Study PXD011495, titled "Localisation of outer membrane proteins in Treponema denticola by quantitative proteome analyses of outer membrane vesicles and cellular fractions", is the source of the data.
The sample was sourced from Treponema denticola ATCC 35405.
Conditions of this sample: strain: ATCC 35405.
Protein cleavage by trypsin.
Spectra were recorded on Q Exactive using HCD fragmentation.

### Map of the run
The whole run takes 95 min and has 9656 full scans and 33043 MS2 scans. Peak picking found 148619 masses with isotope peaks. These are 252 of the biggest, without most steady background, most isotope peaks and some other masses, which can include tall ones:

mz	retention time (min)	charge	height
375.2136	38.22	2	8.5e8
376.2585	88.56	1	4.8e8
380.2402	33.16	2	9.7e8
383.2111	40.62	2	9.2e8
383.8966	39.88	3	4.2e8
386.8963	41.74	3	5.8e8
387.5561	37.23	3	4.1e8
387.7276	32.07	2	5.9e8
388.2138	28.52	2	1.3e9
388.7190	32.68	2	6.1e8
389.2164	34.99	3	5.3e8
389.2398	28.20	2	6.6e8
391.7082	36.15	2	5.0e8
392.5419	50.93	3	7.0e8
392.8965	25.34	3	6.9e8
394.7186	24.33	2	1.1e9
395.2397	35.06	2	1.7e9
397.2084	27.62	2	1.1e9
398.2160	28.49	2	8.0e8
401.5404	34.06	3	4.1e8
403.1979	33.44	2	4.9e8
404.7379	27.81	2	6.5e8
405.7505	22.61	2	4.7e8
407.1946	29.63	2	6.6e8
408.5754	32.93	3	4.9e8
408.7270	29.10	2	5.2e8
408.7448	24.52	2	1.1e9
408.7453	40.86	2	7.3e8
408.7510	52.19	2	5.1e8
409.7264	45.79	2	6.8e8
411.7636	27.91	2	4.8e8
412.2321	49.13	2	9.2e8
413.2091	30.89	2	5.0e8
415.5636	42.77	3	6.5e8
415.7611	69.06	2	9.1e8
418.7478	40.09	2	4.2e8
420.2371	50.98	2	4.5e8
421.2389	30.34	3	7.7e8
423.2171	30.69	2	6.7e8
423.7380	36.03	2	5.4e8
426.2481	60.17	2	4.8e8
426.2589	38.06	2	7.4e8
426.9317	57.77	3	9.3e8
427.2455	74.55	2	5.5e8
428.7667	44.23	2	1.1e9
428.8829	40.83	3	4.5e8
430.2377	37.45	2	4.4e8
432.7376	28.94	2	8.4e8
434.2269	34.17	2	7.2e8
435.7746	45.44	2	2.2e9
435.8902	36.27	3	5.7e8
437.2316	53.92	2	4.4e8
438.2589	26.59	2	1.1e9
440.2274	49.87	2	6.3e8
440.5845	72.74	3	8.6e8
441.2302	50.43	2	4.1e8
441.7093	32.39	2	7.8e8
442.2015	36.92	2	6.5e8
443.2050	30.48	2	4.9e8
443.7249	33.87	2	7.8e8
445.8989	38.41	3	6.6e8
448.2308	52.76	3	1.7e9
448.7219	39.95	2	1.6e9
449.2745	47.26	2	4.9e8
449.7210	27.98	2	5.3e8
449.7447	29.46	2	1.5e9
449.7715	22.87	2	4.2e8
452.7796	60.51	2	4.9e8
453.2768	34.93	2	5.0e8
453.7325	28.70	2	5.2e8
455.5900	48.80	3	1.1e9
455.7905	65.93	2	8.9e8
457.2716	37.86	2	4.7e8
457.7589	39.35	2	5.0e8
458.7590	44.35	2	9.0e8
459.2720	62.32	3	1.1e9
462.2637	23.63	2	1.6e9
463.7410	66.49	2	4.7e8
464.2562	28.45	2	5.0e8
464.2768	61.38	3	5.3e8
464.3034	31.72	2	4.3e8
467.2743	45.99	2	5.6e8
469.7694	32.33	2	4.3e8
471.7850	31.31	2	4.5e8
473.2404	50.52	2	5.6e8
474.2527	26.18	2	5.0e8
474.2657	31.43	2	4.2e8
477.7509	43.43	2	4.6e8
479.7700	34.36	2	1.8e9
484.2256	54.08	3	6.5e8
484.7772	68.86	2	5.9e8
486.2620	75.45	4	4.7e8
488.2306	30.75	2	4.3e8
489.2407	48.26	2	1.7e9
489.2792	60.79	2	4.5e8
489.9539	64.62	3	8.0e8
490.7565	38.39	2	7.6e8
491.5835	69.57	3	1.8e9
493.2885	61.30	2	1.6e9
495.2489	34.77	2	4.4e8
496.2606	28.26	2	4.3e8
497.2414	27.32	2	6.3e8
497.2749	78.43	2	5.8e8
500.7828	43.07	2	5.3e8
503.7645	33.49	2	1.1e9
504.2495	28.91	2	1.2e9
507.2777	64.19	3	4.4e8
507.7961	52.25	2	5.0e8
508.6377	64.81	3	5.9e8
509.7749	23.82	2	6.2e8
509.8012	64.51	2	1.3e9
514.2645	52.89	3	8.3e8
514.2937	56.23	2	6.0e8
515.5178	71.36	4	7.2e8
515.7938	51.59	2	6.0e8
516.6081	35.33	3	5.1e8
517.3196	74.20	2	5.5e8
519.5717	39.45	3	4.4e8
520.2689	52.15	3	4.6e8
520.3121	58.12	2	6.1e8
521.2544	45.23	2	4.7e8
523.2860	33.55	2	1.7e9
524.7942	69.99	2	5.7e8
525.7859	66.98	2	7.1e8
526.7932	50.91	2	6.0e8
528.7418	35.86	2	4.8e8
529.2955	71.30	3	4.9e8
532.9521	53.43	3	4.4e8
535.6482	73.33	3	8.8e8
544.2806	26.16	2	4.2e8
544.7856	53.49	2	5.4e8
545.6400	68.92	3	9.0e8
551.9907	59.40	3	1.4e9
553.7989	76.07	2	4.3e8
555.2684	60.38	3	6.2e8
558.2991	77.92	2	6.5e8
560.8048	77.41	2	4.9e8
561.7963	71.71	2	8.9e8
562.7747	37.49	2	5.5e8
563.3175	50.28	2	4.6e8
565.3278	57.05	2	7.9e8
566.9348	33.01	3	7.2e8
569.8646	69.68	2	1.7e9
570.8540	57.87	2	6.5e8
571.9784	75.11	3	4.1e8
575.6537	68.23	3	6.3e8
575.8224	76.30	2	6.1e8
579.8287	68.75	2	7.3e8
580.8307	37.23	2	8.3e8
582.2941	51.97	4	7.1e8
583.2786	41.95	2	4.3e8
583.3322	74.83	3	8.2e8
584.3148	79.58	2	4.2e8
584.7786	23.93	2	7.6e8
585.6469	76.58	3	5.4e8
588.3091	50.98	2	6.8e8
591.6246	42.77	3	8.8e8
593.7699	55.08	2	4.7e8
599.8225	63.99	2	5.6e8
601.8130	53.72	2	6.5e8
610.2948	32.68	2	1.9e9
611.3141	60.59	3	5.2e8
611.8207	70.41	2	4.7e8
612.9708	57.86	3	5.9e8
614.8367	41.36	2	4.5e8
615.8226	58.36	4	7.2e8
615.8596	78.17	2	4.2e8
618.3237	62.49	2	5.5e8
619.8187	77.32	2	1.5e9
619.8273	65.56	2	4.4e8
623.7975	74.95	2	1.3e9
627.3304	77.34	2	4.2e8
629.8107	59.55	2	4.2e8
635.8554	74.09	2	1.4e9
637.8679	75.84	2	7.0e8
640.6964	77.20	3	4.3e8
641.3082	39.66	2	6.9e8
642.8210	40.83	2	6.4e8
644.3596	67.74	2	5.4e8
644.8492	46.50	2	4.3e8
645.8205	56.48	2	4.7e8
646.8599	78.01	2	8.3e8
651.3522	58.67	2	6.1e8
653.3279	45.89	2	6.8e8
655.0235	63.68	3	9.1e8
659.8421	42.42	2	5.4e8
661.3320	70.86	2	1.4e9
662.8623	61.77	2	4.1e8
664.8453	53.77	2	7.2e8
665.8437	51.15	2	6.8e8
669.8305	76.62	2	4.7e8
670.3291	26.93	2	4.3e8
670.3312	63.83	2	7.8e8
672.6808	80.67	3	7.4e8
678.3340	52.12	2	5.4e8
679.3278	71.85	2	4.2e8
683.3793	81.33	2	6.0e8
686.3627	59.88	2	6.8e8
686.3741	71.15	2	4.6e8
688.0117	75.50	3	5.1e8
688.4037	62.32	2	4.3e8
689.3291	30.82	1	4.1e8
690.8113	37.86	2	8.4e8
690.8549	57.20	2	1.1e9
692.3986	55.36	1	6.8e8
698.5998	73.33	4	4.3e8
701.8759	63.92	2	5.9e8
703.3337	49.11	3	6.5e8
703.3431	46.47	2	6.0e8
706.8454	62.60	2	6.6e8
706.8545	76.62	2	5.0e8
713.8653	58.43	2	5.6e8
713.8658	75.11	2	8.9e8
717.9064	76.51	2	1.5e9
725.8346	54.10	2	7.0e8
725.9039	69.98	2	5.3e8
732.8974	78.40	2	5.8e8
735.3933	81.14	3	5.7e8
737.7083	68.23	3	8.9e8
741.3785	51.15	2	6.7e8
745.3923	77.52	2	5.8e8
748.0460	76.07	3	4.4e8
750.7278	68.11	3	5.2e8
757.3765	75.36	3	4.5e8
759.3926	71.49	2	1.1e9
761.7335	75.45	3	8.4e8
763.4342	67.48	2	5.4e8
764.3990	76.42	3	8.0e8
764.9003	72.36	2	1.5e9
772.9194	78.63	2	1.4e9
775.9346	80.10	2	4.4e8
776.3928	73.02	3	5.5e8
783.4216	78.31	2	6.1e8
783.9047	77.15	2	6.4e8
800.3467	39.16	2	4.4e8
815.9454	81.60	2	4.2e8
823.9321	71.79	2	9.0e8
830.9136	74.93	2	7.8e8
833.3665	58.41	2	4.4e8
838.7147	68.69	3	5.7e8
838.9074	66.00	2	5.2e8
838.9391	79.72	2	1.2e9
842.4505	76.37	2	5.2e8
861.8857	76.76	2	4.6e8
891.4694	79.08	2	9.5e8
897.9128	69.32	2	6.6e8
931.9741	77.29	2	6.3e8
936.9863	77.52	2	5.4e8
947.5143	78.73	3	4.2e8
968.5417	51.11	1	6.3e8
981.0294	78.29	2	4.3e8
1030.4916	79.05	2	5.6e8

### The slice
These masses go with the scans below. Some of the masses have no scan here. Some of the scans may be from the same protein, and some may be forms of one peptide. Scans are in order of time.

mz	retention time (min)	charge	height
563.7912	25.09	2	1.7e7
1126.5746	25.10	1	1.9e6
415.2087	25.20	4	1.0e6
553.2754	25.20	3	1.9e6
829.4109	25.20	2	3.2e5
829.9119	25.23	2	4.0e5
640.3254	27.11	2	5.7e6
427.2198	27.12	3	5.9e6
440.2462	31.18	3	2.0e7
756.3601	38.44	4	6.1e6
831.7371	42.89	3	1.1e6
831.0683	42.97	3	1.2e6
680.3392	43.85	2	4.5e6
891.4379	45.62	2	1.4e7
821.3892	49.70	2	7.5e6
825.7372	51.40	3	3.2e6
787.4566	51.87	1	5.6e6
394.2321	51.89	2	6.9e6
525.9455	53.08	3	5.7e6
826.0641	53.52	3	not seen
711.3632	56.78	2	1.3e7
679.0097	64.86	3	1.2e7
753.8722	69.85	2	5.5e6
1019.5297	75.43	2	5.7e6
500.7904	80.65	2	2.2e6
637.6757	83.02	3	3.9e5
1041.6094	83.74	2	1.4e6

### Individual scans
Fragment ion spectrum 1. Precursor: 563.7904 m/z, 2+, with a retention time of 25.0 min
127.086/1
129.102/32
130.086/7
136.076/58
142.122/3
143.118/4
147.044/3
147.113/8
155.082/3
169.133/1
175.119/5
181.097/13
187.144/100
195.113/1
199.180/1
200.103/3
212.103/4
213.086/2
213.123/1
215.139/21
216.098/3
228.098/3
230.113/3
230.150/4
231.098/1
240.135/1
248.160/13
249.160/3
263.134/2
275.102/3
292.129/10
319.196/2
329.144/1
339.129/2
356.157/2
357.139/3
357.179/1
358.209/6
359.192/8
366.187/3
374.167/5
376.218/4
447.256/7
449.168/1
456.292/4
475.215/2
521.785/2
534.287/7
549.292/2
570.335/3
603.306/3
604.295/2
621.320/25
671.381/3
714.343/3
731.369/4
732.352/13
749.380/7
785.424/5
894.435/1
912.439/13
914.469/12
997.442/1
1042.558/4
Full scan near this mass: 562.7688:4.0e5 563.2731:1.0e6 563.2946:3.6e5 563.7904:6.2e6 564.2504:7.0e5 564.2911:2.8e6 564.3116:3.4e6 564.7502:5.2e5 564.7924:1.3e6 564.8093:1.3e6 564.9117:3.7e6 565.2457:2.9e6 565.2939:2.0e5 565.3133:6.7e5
Candidates:
1. TLYQSSAQTK | 0.99
Assignments:
129.102 y1-H2O
130.086 y1-NH3
136.076 immonium Y
147.113 y1
187.144 a2
200.103 internal AQ
212.103 internal QT-H2O
215.139 b2
216.098 internal QS
230.113 internal QT
230.150 y2-H2O
248.160 y2
292.129 internal YQ
358.209 y3-H2O
359.192 y3-NH3
366.187 y7-H2O 2+
374.167 internal QSSA
376.218 y3
447.256 y4
534.287 y5
603.306 y6-H2O
604.295 y6-NH3
621.320 y6
731.369 y7-H2O
732.352 y7-NH3
749.380 y7
894.435 y8-H2O
912.439 y8

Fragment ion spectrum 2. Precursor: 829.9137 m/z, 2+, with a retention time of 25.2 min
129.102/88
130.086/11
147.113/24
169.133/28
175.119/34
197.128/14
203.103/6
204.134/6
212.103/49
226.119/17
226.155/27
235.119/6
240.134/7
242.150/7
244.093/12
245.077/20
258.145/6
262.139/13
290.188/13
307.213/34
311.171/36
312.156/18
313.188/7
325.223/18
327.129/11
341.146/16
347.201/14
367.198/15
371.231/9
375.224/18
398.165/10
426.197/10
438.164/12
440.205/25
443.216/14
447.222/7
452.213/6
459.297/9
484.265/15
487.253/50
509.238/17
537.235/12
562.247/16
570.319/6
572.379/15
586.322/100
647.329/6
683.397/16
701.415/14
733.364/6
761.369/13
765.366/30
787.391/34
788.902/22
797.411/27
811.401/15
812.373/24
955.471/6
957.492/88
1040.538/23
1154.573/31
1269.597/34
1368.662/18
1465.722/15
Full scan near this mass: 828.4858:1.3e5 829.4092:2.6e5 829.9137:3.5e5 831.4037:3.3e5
Candidates:
1. KPVDNM(ox)PVNYHATR via the M+1 peak | 0.99
Assignments:
175.119 y1
226.155 b2
307.213 b3-H2O
311.171 internal PVN
312.156 internal PVD
325.223 b3
347.201 y3
426.197 internal PVDN
484.265 y4
647.329 y5
733.364 y13-CH4SO 2+
761.369 y6
765.366 y13 2+
797.411 precursor-CH4SO 2+
957.492 y8
1154.573 y10-CH4SO
1269.597 y11-CH4SO
1368.662 y12-CH4SO
1465.722 y13-CH4SO

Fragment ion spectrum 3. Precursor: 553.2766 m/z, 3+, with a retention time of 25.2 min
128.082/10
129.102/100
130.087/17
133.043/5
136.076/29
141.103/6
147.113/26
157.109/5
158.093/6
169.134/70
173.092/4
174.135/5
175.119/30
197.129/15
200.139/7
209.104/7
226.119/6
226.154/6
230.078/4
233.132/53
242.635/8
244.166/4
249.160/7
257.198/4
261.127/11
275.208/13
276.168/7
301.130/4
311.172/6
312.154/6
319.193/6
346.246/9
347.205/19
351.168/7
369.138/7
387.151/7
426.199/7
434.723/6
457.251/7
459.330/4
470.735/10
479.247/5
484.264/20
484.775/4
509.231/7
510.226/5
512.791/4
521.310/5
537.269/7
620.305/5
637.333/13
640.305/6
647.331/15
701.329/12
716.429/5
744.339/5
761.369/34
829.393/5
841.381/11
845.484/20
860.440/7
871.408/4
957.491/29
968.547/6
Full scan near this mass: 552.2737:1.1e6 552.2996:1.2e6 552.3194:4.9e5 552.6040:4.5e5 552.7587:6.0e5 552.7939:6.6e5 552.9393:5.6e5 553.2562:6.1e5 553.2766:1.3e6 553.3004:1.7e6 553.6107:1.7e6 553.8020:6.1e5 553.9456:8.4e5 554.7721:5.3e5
Candidates:
1. KPVDNM(ox)PVNYHATR | 0.99
Assignments:
136.076 immonium Y
157.109 y1-H2O
158.093 y1-NH3
175.119 y1
226.154 b2
242.635 y4 2+
276.168 y2
311.172 internal PVN
312.154 internal PVD
347.205 y3
351.168 b6 2+
426.199 internal PVDN
470.735 y8-NH3 2+
479.247 y8 2+
484.264 y4
537.269 b5-NH3
637.333 b6-CH4SO
647.331 y5
701.329 b6
744.339 y6-NH3
761.369 y6
860.440 y7
957.491 y8

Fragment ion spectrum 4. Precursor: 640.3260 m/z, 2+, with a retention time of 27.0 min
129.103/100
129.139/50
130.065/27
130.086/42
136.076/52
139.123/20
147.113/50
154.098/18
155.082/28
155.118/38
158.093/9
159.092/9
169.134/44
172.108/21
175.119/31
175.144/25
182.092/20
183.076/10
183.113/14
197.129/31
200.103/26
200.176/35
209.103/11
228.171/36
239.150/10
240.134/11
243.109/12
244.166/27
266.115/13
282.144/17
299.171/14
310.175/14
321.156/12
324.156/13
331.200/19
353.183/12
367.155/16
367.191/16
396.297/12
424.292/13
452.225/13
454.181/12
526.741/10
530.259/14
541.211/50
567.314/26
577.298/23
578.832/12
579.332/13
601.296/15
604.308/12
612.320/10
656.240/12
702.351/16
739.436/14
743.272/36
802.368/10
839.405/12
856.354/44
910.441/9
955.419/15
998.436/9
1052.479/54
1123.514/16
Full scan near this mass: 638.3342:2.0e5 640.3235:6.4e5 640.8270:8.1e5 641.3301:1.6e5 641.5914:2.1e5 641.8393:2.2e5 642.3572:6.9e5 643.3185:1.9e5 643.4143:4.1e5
Candidates:
1. QAVAAHTAYGYK | 0.99
Assignments:
129.103 y1-H2O
130.086 y1-NH3
136.076 immonium Y
147.113 y1
172.108 a2
182.092 b2-H2O
183.076 b2-NH3
200.103 b2
282.144 b3-NH3
299.171 b3
310.175 y2
353.183 b4-NH3
530.259 y4
601.296 y5
702.351 y6
839.405 y7
910.441 y8

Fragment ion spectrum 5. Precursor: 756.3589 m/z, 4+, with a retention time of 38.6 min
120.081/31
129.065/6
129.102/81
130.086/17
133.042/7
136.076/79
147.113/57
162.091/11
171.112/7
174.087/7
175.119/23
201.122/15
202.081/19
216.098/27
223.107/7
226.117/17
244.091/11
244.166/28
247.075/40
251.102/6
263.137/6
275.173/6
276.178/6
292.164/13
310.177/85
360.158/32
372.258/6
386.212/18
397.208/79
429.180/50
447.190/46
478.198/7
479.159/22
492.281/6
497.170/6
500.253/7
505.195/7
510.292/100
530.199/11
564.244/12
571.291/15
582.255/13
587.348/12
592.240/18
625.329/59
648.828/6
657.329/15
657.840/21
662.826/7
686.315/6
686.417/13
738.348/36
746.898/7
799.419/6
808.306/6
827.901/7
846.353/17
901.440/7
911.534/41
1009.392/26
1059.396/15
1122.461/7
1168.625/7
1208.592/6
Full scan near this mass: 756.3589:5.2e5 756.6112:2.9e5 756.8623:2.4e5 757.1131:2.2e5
Candidates:
1. NSSNKTM(ox)DDIVFGN(deam)GQSQGNPQVSQKPK | 0.70
2. NSSNKTM(ox)DDIVFGNGQSQGN(deam)PQVSQKPK | 0.10
Assignments under the best match:
120.081 immonium F
129.102 y1-H2O
130.086 y1-NH3
147.113 y1
174.087 a2
202.081 b2
244.166 y2
372.258 y3
505.195 b9 2+
587.348 y5
686.417 y6
827.901 y16 2+
901.440 y17 2+
911.534 y8
1009.392 b9
1122.461 b10

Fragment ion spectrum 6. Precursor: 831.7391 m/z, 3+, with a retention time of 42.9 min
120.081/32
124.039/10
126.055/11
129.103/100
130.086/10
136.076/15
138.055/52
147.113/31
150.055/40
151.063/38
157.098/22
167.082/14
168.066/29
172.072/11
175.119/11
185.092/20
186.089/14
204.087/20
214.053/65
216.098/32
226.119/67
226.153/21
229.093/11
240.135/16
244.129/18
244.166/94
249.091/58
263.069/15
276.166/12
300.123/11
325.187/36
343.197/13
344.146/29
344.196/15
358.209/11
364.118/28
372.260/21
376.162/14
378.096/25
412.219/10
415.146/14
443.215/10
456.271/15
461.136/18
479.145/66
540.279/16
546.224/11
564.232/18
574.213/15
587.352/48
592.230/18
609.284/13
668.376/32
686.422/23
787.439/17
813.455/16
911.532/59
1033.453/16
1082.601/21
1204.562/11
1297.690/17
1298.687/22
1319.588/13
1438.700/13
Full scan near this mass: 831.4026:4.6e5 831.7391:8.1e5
Candidates:
1. TM(ox)DDIVFGNGQSQGNPQVSQKPK via the M+2 peak | 0.95
Assignments:
120.081 immonium F
129.103 y1-H2O
130.086 y1-NH3
147.113 y1
185.092 b2-CH4SO
226.153 y2-H2O
229.093 internal GNG
244.166 y2
249.091 b2
325.187 internal PQV
344.146 internal DDI
344.196 internal SQK
364.118 b3
372.260 y3
376.162 internal FGNG
378.096 internal M(ox)DD
412.219 internal PQVS
415.146 b4-CH4SO
443.215 internal DDIV
456.271 y8 2+
461.136 b4-H2O
479.145 b4
540.279 internal PQVSQ
564.232 a5
587.352 y5
592.230 b5
668.376 internal PQVSQK
686.422 y6
911.532 y8
1082.601 y10
1297.690 y12
1298.687 y12 isotope

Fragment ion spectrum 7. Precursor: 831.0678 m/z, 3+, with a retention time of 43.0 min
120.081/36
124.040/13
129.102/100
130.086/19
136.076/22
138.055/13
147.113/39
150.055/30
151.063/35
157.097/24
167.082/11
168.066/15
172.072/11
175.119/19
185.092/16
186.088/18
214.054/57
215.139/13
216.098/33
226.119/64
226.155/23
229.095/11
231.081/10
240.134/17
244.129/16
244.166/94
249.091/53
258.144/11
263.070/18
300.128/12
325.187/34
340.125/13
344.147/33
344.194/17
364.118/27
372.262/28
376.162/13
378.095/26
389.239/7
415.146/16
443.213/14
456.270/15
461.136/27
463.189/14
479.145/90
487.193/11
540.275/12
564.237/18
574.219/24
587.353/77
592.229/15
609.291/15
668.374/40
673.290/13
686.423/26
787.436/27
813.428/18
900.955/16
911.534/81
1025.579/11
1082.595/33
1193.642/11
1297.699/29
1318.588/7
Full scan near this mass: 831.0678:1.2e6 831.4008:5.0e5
Candidates:
1. TM(ox)DDIVFGNGQSQGNPQVSQKPK | 0.99
Assignments:
120.081 immonium F
129.102 y1-H2O
130.086 y1-NH3
147.113 y1
172.072 internal GN
185.092 b2-CH4SO
186.088 internal GQ
216.098 internal QS
226.119 internal PQ
226.155 y2-H2O
229.095 internal GNG
231.081 b2-H2O
244.166 y2
249.091 b2
263.070 internal M(ox)D
325.187 internal PQV
344.147 internal DDI
344.194 internal SQK
364.118 b3
372.262 y3
376.162 internal FGNG
378.095 internal M(ox)DD
415.146 b4-CH4SO
443.213 internal DDIV
456.270 y8 2+
461.136 b4-H2O
479.145 b4
540.275 internal PQVSQ
564.237 a5
574.219 b5-H2O
587.353 y5
592.229 b5
668.374 internal PQVSQK
673.290 b6-H2O
686.423 y6
900.955 y17 2+
911.534 y8
1025.579 y9
1082.595 y10
1297.699 y12

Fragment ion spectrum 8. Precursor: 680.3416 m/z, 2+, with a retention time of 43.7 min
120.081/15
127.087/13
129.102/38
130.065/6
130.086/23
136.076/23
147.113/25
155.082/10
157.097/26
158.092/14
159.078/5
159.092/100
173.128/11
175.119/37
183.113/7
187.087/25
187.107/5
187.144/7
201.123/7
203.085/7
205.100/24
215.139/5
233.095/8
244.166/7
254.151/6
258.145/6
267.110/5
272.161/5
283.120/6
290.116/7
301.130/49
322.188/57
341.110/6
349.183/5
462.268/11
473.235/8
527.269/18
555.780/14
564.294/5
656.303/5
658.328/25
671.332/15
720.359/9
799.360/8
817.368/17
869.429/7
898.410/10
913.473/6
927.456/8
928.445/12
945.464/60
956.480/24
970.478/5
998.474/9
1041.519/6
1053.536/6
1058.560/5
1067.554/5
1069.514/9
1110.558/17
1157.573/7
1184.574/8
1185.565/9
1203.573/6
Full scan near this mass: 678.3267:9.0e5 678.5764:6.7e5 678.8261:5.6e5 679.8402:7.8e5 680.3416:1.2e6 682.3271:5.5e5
Candidates: none found

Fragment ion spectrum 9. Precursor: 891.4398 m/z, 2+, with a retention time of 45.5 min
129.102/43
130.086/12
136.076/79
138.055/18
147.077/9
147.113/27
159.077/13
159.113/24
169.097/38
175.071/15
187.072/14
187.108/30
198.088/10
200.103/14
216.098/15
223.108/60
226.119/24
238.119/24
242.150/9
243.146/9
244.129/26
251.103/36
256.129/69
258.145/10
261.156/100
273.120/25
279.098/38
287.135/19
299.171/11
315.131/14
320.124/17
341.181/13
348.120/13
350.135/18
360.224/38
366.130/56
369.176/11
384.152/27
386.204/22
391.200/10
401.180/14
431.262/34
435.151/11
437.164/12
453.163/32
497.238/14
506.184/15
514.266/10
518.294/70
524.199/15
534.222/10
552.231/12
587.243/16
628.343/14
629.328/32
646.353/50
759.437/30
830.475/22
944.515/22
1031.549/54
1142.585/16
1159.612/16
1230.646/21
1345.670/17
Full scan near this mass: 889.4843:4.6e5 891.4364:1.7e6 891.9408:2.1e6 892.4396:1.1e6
Candidates:
1. VSSYDAQSNAIQSAVNK | 0.99
Assignments:
129.102 y1-H2O
130.086 y1-NH3
136.076 immonium Y
147.077 internal SS-CO
147.113 y1
159.077 internal SA
159.113 a2
169.097 b2-H2O
175.071 internal SS
187.072 internal DA
187.108 b2
198.088 internal QS-H2O
200.103 internal AQ
216.098 internal QS
223.108 internal SY-CO
242.150 internal IQ
243.146 y2-H2O
244.129 y2-NH3
251.103 internal SY
256.129 b3-H2O
258.145 internal SAV
261.156 y2
273.120 internal SNA
279.098 internal YD
287.135 internal AQS
299.171 internal NAI
315.131 internal DAQ
348.120 internal SYD-H2O
350.135 internal YDA
360.224 y3
366.130 internal SYD
386.204 internal SNAI
401.180 internal AQSN
431.262 y4
437.164 internal SYDA
453.163 internal SSYD
518.294 y5
534.222 b5-H2O
552.231 b5
628.343 y6-H2O
629.328 y6-NH3
646.353 y6
759.437 y7
830.475 y8
944.515 y9
1031.549 y10
1142.585 y11-NH3
1159.612 y11
1230.646 y12
1345.670 y13

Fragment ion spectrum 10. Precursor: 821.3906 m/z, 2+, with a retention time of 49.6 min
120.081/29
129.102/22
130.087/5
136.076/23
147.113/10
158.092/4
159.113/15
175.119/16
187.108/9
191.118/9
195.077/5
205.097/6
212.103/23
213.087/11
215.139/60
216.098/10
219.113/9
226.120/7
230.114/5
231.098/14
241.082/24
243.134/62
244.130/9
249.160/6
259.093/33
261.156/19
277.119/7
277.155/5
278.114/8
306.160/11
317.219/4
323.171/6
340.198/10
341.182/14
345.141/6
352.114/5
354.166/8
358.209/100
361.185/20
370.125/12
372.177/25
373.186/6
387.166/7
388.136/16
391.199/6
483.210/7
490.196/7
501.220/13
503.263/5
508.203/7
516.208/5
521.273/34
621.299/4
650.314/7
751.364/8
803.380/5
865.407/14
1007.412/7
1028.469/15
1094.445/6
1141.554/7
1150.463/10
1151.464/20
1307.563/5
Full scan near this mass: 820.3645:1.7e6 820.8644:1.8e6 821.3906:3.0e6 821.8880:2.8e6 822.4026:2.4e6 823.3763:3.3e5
Candidates:
1. IEEELYNTEYPNK | 0.99
Assignments:
129.102 y1-H2O
130.087 y1-NH3
136.076 immonium Y
147.113 y1
212.103 internal PN
213.087 internal TE-H2O
215.139 a2
216.098 internal NT
231.098 internal TE
241.082 internal EE-H2O
243.134 b2
244.130 y2-NH3
249.160 internal LY-CO
259.093 internal EE
261.156 y2
277.155 internal LY
278.114 internal YN
340.198 y3-H2O
341.182 y3-NH3
345.141 internal NTE
354.166 b3-H2O
358.209 y3
370.125 internal EEE-H2O
372.177 b3
388.136 internal EEE
391.199 internal LYN
483.210 b4-H2O
501.220 b4
503.263 y4-H2O
508.203 internal YNTE
521.273 y4
650.314 y5
751.364 y6
865.407 y7
1028.469 y8
1141.554 y9

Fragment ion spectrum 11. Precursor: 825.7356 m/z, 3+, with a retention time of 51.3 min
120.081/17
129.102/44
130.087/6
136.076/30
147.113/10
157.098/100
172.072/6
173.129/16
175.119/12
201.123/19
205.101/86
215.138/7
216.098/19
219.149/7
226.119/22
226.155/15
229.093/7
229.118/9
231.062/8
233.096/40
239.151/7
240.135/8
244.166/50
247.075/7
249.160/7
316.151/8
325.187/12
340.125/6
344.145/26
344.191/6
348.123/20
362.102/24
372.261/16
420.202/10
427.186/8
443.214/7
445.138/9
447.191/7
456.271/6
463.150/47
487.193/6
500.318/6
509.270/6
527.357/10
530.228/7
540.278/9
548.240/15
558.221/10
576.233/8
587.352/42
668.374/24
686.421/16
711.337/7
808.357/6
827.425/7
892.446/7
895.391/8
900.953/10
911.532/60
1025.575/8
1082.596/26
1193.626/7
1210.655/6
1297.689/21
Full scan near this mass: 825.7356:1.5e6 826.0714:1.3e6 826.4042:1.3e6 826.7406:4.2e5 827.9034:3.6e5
Against scan 7, the neutral mass is about 16.00 Da lighter. Recurring here: scan 7's y5, y6, y8, y8 2+, y9, y10, y12 and y17 2+. Moved by the same mass: that scan's b2 to 233.096, b3 to 348.123, b4 to 463.150, b5 to 576.233.
Candidates:
1. TMDDIVFGNGQSQGNPQVSQKPK | 0.99
Assignments:
120.081 immonium F
129.102 y1-H2O
130.087 y1-NH3
147.113 y1
172.072 internal GN
201.123 internal DI-CO
205.101 a2
216.098 internal QS
226.119 internal PQ
226.155 y2-H2O
229.093 internal GNG
229.118 internal DI
231.062 internal DD
233.096 b2
244.166 y2
247.075 internal MD
325.187 internal PQV
344.145 internal DDI
344.191 internal SQK
348.123 b3
362.102 internal MDD
372.261 y3
443.214 internal DDIV
445.138 b4-H2O
456.271 y8 2+
463.150 b4
500.318 y4
540.278 internal PQVSQ
548.240 a5
558.221 b5-H2O
576.233 b5
587.352 y5
668.374 internal PQVSQK
686.421 y6
827.425 y16 2+
892.446 y17-NH3 2+
900.953 y17 2+
911.532 y8
1025.575 y9
1082.596 y10
1193.626 y11-NH3
1210.655 y11
1297.689 y12

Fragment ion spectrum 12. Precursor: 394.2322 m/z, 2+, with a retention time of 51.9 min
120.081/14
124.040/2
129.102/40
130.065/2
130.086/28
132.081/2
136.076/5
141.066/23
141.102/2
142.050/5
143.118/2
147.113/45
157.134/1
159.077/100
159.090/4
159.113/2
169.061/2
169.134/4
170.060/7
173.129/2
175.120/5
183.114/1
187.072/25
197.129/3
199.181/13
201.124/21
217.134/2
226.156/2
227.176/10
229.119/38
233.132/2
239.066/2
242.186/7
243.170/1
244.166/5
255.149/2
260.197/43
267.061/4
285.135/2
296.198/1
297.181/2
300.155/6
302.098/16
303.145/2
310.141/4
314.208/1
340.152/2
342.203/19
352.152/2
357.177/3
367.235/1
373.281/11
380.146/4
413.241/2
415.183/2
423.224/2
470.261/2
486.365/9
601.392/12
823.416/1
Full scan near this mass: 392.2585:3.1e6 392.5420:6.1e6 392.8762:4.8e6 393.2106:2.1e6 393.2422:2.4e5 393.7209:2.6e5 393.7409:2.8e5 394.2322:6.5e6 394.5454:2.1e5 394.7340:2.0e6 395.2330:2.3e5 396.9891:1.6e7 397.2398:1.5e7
Candidates:
1. DADLILK | 0.99
Assignments:
129.102 y1-H2O
130.086 y1-NH3
147.113 y1
159.077 a2
169.061 b2-H2O
187.072 b2
199.181 internal LI-CO
201.124 internal DL-CO
227.176 internal LI
229.119 internal DL
242.186 y2-H2O
243.170 y2-NH3
260.197 y2
300.155 internal ADL
302.098 b3
342.203 internal DLI
373.281 y3
413.241 internal ADLI
415.183 b4
486.365 y4
601.392 y5

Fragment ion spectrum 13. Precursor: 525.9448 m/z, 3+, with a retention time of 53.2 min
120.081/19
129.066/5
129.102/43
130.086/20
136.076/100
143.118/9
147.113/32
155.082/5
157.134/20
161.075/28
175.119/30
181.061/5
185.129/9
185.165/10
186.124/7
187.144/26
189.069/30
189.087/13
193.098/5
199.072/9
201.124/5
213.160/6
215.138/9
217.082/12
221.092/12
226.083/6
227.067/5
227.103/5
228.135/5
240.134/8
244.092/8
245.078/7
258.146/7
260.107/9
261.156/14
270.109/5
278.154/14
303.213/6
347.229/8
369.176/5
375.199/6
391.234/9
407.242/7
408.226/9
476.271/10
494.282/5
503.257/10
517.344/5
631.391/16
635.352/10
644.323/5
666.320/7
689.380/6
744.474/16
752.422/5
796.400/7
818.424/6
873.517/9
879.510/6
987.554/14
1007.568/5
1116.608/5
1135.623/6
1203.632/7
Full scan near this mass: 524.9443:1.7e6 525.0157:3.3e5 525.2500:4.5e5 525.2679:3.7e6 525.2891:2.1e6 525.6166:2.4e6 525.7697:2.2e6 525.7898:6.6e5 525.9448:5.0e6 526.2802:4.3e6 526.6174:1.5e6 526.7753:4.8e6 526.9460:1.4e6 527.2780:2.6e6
Candidates:
1. GMALSENELNTLKR | 0.99
Assignments:
161.075 a2
175.119 y1
189.069 b2
260.107 b3
303.213 y2
494.282 y8 2+
517.344 y4
631.391 y5
744.474 y6
873.517 y7
987.554 y8
1116.608 y9
1203.632 y10

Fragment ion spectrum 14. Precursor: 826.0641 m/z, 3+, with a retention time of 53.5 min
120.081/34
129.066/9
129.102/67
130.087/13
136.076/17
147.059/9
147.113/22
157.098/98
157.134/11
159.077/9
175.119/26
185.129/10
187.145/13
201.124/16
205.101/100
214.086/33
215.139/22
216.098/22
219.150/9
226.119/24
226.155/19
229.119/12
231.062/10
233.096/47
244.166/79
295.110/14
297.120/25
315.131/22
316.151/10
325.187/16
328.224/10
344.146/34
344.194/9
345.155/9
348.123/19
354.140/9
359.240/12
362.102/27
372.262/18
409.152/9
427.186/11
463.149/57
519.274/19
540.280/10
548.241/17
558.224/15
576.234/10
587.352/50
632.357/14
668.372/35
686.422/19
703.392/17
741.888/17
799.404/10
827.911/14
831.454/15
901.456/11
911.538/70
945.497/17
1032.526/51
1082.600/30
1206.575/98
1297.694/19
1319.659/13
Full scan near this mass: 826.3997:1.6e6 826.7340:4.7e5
Relative to scan 11, this peptide measures about 0.99 Da heavier. Recurring here: that scan's y1, y2, y3, y5, y6, y8, y10 and y12. Moved by the same mass, divided by the ion's charge: scan 11's y16 2+ to 827.911, y17 2+ to 901.456.
Candidates:
1. TMDDIVFGN(deam)GQSQGNPQVSQKPK | 0.98
Assignments:
120.081 immonium F
129.102 y1-H2O
130.087 y1-NH3
147.113 y1
201.124 internal DI-CO
205.101 a2
216.098 internal QS
226.119 internal PQ
226.155 y2-H2O
229.119 internal DI
231.062 internal DD
233.096 b2
244.166 y2
325.187 internal PQV
344.146 internal DDI
344.194 internal SQK
348.123 b3
362.102 internal MDD
372.262 y3
463.149 b4
540.280 internal PQVSQ
548.241 a5
558.224 b5-H2O
576.234 b5
587.352 y5
668.372 internal PQVSQK
686.422 y6
741.888 y14 2+
799.404 y15 2+
827.911 y16 2+
901.456 y17 2+
911.538 y8
1082.600 y10
1297.694 y12

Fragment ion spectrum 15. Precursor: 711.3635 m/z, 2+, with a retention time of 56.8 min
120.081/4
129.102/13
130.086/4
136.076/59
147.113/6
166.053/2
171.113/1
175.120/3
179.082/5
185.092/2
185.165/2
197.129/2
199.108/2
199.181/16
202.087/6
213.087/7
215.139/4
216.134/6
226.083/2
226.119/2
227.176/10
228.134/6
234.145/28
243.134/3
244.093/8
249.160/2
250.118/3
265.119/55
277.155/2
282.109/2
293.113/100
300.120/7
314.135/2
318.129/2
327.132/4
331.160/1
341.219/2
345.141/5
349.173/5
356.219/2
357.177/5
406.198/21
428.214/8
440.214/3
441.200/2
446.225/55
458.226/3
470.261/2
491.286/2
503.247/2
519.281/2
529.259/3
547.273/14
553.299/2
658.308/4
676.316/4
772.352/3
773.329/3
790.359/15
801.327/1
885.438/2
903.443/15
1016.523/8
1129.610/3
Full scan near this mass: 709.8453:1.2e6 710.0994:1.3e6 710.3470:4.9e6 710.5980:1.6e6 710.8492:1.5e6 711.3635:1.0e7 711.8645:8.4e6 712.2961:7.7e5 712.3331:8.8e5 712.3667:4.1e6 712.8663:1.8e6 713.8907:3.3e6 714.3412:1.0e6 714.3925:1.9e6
Candidates:
1. YEIIINETPDSK | 0.99
Assignments:
129.102 y1-H2O
130.086 y1-NH3
136.076 immonium Y
147.113 y1
171.113 internal TP-CO
185.092 internal PD-CO
199.108 internal TP
199.181 internal II-CO
213.087 internal PD
215.139 internal EI-CO
216.134 y2-H2O
226.083 internal NE-H2O
227.176 internal II
228.134 internal IN
234.145 y2
243.134 internal EI
244.093 internal NE
265.119 a2
282.109 internal PDS-H2O
293.113 b2
300.120 internal PDS
314.135 internal TPD
327.132 internal NET-H2O
331.160 y3-H2O
341.219 internal IIN
345.141 internal NET
349.173 y3
356.219 internal EII
357.177 internal INE
406.198 b3
428.214 y4-H2O
446.225 y4
458.226 internal INET
470.261 internal IINE
491.286 a4
519.281 b4
529.259 y5-H2O
547.273 y5
658.308 y6-H2O
676.316 y6
772.352 y7-H2O
773.329 y7-NH3
790.359 y7
885.438 y8-H2O
903.443 y8
1016.523 y9
1129.610 y10

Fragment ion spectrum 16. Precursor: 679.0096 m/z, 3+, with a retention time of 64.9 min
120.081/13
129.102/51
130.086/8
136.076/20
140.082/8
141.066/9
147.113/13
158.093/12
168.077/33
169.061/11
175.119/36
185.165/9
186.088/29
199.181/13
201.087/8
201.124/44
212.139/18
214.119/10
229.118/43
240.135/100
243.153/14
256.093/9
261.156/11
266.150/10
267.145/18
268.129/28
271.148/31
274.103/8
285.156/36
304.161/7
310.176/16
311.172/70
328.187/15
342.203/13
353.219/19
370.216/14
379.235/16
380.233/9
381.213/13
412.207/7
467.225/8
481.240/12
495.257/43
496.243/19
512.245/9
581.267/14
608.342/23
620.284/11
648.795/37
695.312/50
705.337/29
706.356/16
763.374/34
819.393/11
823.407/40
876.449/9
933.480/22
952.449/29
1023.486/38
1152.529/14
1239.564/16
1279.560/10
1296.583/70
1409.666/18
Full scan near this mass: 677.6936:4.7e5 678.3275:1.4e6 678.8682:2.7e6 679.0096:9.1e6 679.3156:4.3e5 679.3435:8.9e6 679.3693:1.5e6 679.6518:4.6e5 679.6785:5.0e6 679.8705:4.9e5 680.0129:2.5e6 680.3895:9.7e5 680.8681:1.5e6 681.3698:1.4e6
Candidates:
1. QGVIDIIGSEAEKNNYER | 0.99
Assignments:
136.076 immonium Y
158.093 a2
168.077 b2-H2O
169.061 b2-NH3
175.119 y1
186.088 b2
201.087 internal EA
201.124 internal ID-CO
229.118 internal ID
256.093 internal GSE-H2O
267.145 b3-H2O
268.129 b3-NH3
274.103 internal GSE
285.156 b3
304.161 y2
328.187 internal VID
342.203 internal IDI
380.233 b4-H2O
381.213 b4-NH3
412.207 y6 2+
467.225 y3
495.257 b5-H2O
496.243 b5-NH3
512.245 y8 2+
581.267 y4
608.342 b6-H2O
620.284 y10 2+
648.795 y11 2+
695.312 y5
705.337 y12 2+
819.393 y14 2+
823.407 y6
952.449 y7
1023.486 y8
1152.529 y9
1239.564 y10
1279.560 y11-NH3
1296.583 y11
1409.666 y12

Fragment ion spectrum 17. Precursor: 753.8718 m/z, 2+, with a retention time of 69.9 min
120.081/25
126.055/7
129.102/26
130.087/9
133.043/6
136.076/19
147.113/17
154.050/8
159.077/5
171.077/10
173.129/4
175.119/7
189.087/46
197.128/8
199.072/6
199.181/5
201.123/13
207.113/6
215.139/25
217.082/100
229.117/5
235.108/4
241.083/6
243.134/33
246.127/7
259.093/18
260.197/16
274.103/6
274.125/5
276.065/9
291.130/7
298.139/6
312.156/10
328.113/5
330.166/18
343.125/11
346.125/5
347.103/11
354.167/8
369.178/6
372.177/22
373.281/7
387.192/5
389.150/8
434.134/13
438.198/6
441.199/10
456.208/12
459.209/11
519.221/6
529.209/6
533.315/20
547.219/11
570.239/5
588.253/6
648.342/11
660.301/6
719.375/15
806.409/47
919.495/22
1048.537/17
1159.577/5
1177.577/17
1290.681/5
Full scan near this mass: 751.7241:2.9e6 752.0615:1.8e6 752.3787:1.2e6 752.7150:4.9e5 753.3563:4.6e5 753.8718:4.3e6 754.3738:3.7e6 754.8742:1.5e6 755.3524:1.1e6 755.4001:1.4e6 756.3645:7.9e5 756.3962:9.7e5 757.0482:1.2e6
Candidates:
1. SEIEEISADC(cam)ILK | 0.99
Assignments:
129.102 y1-H2O
130.087 y1-NH3
133.043 immonium C(cam)
147.113 y1
159.077 internal SA
173.129 internal IS-CO
189.087 a2
199.072 b2-H2O
201.123 internal IS
215.139 internal EI-CO
217.082 b2
241.083 internal EE-H2O
243.134 internal EI
246.127 internal C(cam)I-CO
259.093 internal EE
260.197 y2
274.103 internal SAD
274.125 internal C(cam)I
276.065 internal DC(cam)
312.156 b3-H2O
330.166 b3
347.103 internal ADC(cam)
354.167 internal EIE-H2O
372.177 internal EIE
373.281 y3
387.192 internal ISAD
389.150 internal DC(cam)I
434.134 internal SADC(cam)
441.199 b4-H2O
459.209 b4
533.315 y4
570.239 b5-H2O
588.253 b5
648.342 y5
719.375 y6
806.409 y7
919.495 y8
1048.537 y9
1159.577 y10-H2O
1177.577 y10

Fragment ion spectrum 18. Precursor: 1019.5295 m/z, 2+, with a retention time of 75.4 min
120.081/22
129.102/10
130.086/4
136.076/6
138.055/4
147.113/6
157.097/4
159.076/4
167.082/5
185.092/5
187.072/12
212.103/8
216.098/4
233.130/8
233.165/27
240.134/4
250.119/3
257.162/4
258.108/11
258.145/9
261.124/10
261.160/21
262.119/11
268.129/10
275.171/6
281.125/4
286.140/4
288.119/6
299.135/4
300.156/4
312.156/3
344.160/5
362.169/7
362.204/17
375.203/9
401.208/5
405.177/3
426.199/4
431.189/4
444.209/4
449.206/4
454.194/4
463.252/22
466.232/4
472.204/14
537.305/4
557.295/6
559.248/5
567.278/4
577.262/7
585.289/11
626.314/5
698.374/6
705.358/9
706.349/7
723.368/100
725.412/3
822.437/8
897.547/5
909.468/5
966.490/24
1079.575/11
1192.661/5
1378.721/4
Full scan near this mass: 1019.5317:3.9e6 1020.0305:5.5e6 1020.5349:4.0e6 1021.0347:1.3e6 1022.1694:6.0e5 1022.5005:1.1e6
Candidates:
1. IFNPSTGELLGSVPYTSQK | 0.99
Assignments:
120.081 immonium F
129.102 y1-H2O
130.086 y1-NH3
136.076 immonium Y
147.113 y1
157.097 internal PS-CO
159.076 internal TG
167.082 internal PS-H2O
185.092 internal PS
187.072 internal GE
212.103 internal NP
216.098 internal SQ
233.130 internal PY-CO
233.165 a2
257.162 y2-H2O
258.145 y2-NH3
261.124 internal PY
261.160 b2
262.119 internal FN
268.129 internal PST-H2O
275.171 y2
281.125 internal NPS-H2O
286.140 internal PST
288.119 internal TGE
299.135 internal NPS
300.156 internal GEL
344.160 internal PYT-H2O
362.169 internal PYT
362.204 y3
375.203 b3
449.206 internal PYTS
463.252 y4
472.204 internal PSTGE
577.262 internal PYTSQ
585.289 internal PSTGEL
626.314 y5
705.358 y6-H2O
723.368 y6
822.437 y7
909.468 y8
966.490 y9
1079.575 y10
1192.661 y11
1378.721 y13

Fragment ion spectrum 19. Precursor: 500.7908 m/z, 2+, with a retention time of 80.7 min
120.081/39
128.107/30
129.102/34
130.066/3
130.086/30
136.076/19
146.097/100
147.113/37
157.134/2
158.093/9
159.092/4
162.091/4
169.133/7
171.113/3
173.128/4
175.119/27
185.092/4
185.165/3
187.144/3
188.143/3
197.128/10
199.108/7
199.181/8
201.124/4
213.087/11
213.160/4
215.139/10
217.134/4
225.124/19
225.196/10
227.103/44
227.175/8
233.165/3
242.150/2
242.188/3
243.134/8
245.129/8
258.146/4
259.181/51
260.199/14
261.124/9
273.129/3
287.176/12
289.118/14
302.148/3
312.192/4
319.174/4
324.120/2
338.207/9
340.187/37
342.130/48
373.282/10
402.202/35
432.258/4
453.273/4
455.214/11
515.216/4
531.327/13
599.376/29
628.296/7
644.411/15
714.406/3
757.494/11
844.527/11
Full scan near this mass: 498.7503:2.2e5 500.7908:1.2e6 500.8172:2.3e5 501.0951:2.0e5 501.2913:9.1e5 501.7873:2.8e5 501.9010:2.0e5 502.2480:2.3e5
Candidates:
1. (+26)-IFDPEIIK | 0.90
Assignments:
120.081 immonium F
129.102 y1-H2O
130.086 y1-NH3
147.113 y1
242.188 y2-H2O
259.181 a2
260.199 y2
287.176 b2
324.120 internal DPE-H2O
340.187 internal PEI
342.130 internal DPE
373.282 y3
402.202 b3
453.273 internal PEII
455.214 internal DPEI
599.376 y5
628.296 b5
714.406 y6

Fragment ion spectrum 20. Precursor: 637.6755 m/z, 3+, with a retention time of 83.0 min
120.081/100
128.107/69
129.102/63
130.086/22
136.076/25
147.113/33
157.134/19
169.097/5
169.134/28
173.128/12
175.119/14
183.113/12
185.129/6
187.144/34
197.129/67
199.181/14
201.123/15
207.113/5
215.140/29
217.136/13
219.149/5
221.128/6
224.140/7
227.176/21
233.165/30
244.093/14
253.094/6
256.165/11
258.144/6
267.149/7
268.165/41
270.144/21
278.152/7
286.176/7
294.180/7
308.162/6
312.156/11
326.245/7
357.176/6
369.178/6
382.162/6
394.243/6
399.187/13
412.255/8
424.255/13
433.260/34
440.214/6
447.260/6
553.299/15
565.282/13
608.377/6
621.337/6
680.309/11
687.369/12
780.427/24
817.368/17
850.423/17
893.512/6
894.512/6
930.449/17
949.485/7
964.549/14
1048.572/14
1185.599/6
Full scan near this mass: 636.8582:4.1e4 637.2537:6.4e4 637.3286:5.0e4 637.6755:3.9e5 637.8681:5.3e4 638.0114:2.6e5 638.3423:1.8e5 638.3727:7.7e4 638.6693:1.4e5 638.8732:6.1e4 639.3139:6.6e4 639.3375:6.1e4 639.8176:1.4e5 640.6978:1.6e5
Candidates:
1. (ac)-INEITIAALLHDVGMMK | 0.90
Assignments:
128.107 a1
129.102 y1-H2O
130.086 y1-NH3
147.113 y1
256.165 internal IAA
268.165 internal TIA-H2O
270.144 b2
278.152 y2
286.176 internal TIA
357.176 internal NEI
382.162 b3-NH3
399.187 b3
565.282 y5
680.309 y6
817.368 y7
930.449 y8
1185.599 y11

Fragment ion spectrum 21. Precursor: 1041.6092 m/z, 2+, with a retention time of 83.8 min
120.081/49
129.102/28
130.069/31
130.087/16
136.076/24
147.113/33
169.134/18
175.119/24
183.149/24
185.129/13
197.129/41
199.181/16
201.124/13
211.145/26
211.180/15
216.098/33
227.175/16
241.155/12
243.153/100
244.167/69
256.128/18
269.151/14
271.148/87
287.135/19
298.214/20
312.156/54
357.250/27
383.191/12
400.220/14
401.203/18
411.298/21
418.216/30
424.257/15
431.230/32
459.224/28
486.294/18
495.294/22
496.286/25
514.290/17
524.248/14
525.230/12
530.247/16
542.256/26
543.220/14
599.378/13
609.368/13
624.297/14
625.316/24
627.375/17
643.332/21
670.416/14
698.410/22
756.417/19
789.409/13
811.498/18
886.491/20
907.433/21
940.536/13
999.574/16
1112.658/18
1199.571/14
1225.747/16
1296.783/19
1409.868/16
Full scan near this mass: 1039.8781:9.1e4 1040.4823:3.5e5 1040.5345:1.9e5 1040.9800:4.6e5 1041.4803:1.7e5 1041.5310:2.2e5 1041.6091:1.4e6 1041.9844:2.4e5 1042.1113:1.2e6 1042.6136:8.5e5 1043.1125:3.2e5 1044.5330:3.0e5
Candidates:
1. SSVNTAILAIILSEALELPK | 0.99
Assignments:
129.102 y1-H2O
130.087 y1-NH3
147.113 y1
244.167 y2
256.128 b3-H2O
287.135 internal NTA
298.214 internal AIL
357.250 y3
400.220 internal NTAI
401.203 internal LSEA
411.298 internal ILAI
486.294 y4
542.256 b6-H2O
599.378 y5
670.416 y6
886.491 y8
999.574 y9
1112.658 y10
1225.747 y11
1296.783 y12
1409.868 y13

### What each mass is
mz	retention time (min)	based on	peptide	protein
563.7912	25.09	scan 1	TLYQSSAQTK	Lipoprotein (Q73PR4)
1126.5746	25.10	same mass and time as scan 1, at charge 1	TLYQSSAQTK	Lipoprotein (Q73PR4)
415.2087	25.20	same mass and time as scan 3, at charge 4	KPVDNM(ox)PVNYHATR	HD domain protein (Q73KB7)
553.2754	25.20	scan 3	KPVDNM(ox)PVNYHATR	HD domain protein (Q73KB7)
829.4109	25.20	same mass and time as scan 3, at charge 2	KPVDNM(ox)PVNYHATR	HD domain protein (Q73KB7)
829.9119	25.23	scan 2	KPVDNM(ox)PVNYHATR via the M+1 peak	HD domain protein (Q73KB7)
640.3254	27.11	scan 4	QAVAAHTAYGYK	HD domain protein (Q73KB7)
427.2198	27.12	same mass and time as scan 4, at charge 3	QAVAAHTAYGYK	HD domain protein (Q73KB7)
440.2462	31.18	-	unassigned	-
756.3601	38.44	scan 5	NSSNKTM(ox)DDIVFGN(deam)GQSQGNPQVSQKPK (uncertain)	Lipoprotein (Q73PR4), if the peptide is right
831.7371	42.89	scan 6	TM(ox)DDIVFGNGQSQGNPQVSQKPK via the M+2 peak	Lipoprotein (Q73PR4)
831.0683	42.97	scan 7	TM(ox)DDIVFGNGQSQGNPQVSQKPK	Lipoprotein (Q73PR4)
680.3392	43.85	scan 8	unassigned	-
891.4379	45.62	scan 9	VSSYDAQSNAIQSAVNK	Lipoprotein (Q73PR4)
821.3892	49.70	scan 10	IEEELYNTEYPNK	Lipoprotein (Q73PR4)
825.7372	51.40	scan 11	TMDDIVFGNGQSQGNPQVSQKPK	Lipoprotein (Q73PR4)
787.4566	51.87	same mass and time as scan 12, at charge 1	DADLILK	Lipoprotein (Q73PR4)
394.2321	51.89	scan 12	DADLILK	Lipoprotein (Q73PR4)
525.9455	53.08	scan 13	GMALSENELNTLKR	HD domain protein (Q73KB7)
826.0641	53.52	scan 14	TMDDIVFGN(deam)GQSQGNPQVSQKPK	Lipoprotein (Q73PR4)
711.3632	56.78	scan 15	YEIIINETPDSK	Lipoprotein (Q73PR4)
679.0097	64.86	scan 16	QGVIDIIGSEAEKNNYER	Lipoprotein (Q73PR4)
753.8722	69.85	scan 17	SEIEEISADC(cam)ILK	HD domain protein (Q73KB7)
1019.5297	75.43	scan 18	IFNPSTGELLGSVPYTSQK	Lipoprotein (Q73PR4)
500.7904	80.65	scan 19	(+26)-IFDPEIIK	HD domain protein (Q73KB7)
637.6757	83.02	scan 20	(ac)-INEITIAALLHDVGMMK	HD domain protein (Q73KB7)
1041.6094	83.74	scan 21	SSVNTAILAIILSEALELPK	HD domain protein (Q73KB7)

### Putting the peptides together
- Scans 1, 6, 7, 9, 10, 11, 12, 14, 15, 16 and 18: 8 peptides of Lipoprotein (TDE_0732, Q73PR4). These scans cover residues 62-92, 143-172, 295-313, 318-334, 357-368 and 386-395 of its 440 residues. Scan 5 may belong here too.
- Scans 2, 3, 4, 13, 17, 19, 20 and 21: 7 peptides of HD domain protein (TDE_2302, Q73KB7). These scans cover residues 33-46, 104-116, 148-161, 190-209, 212-228, 246-257 and 336-343 of its 421 residues.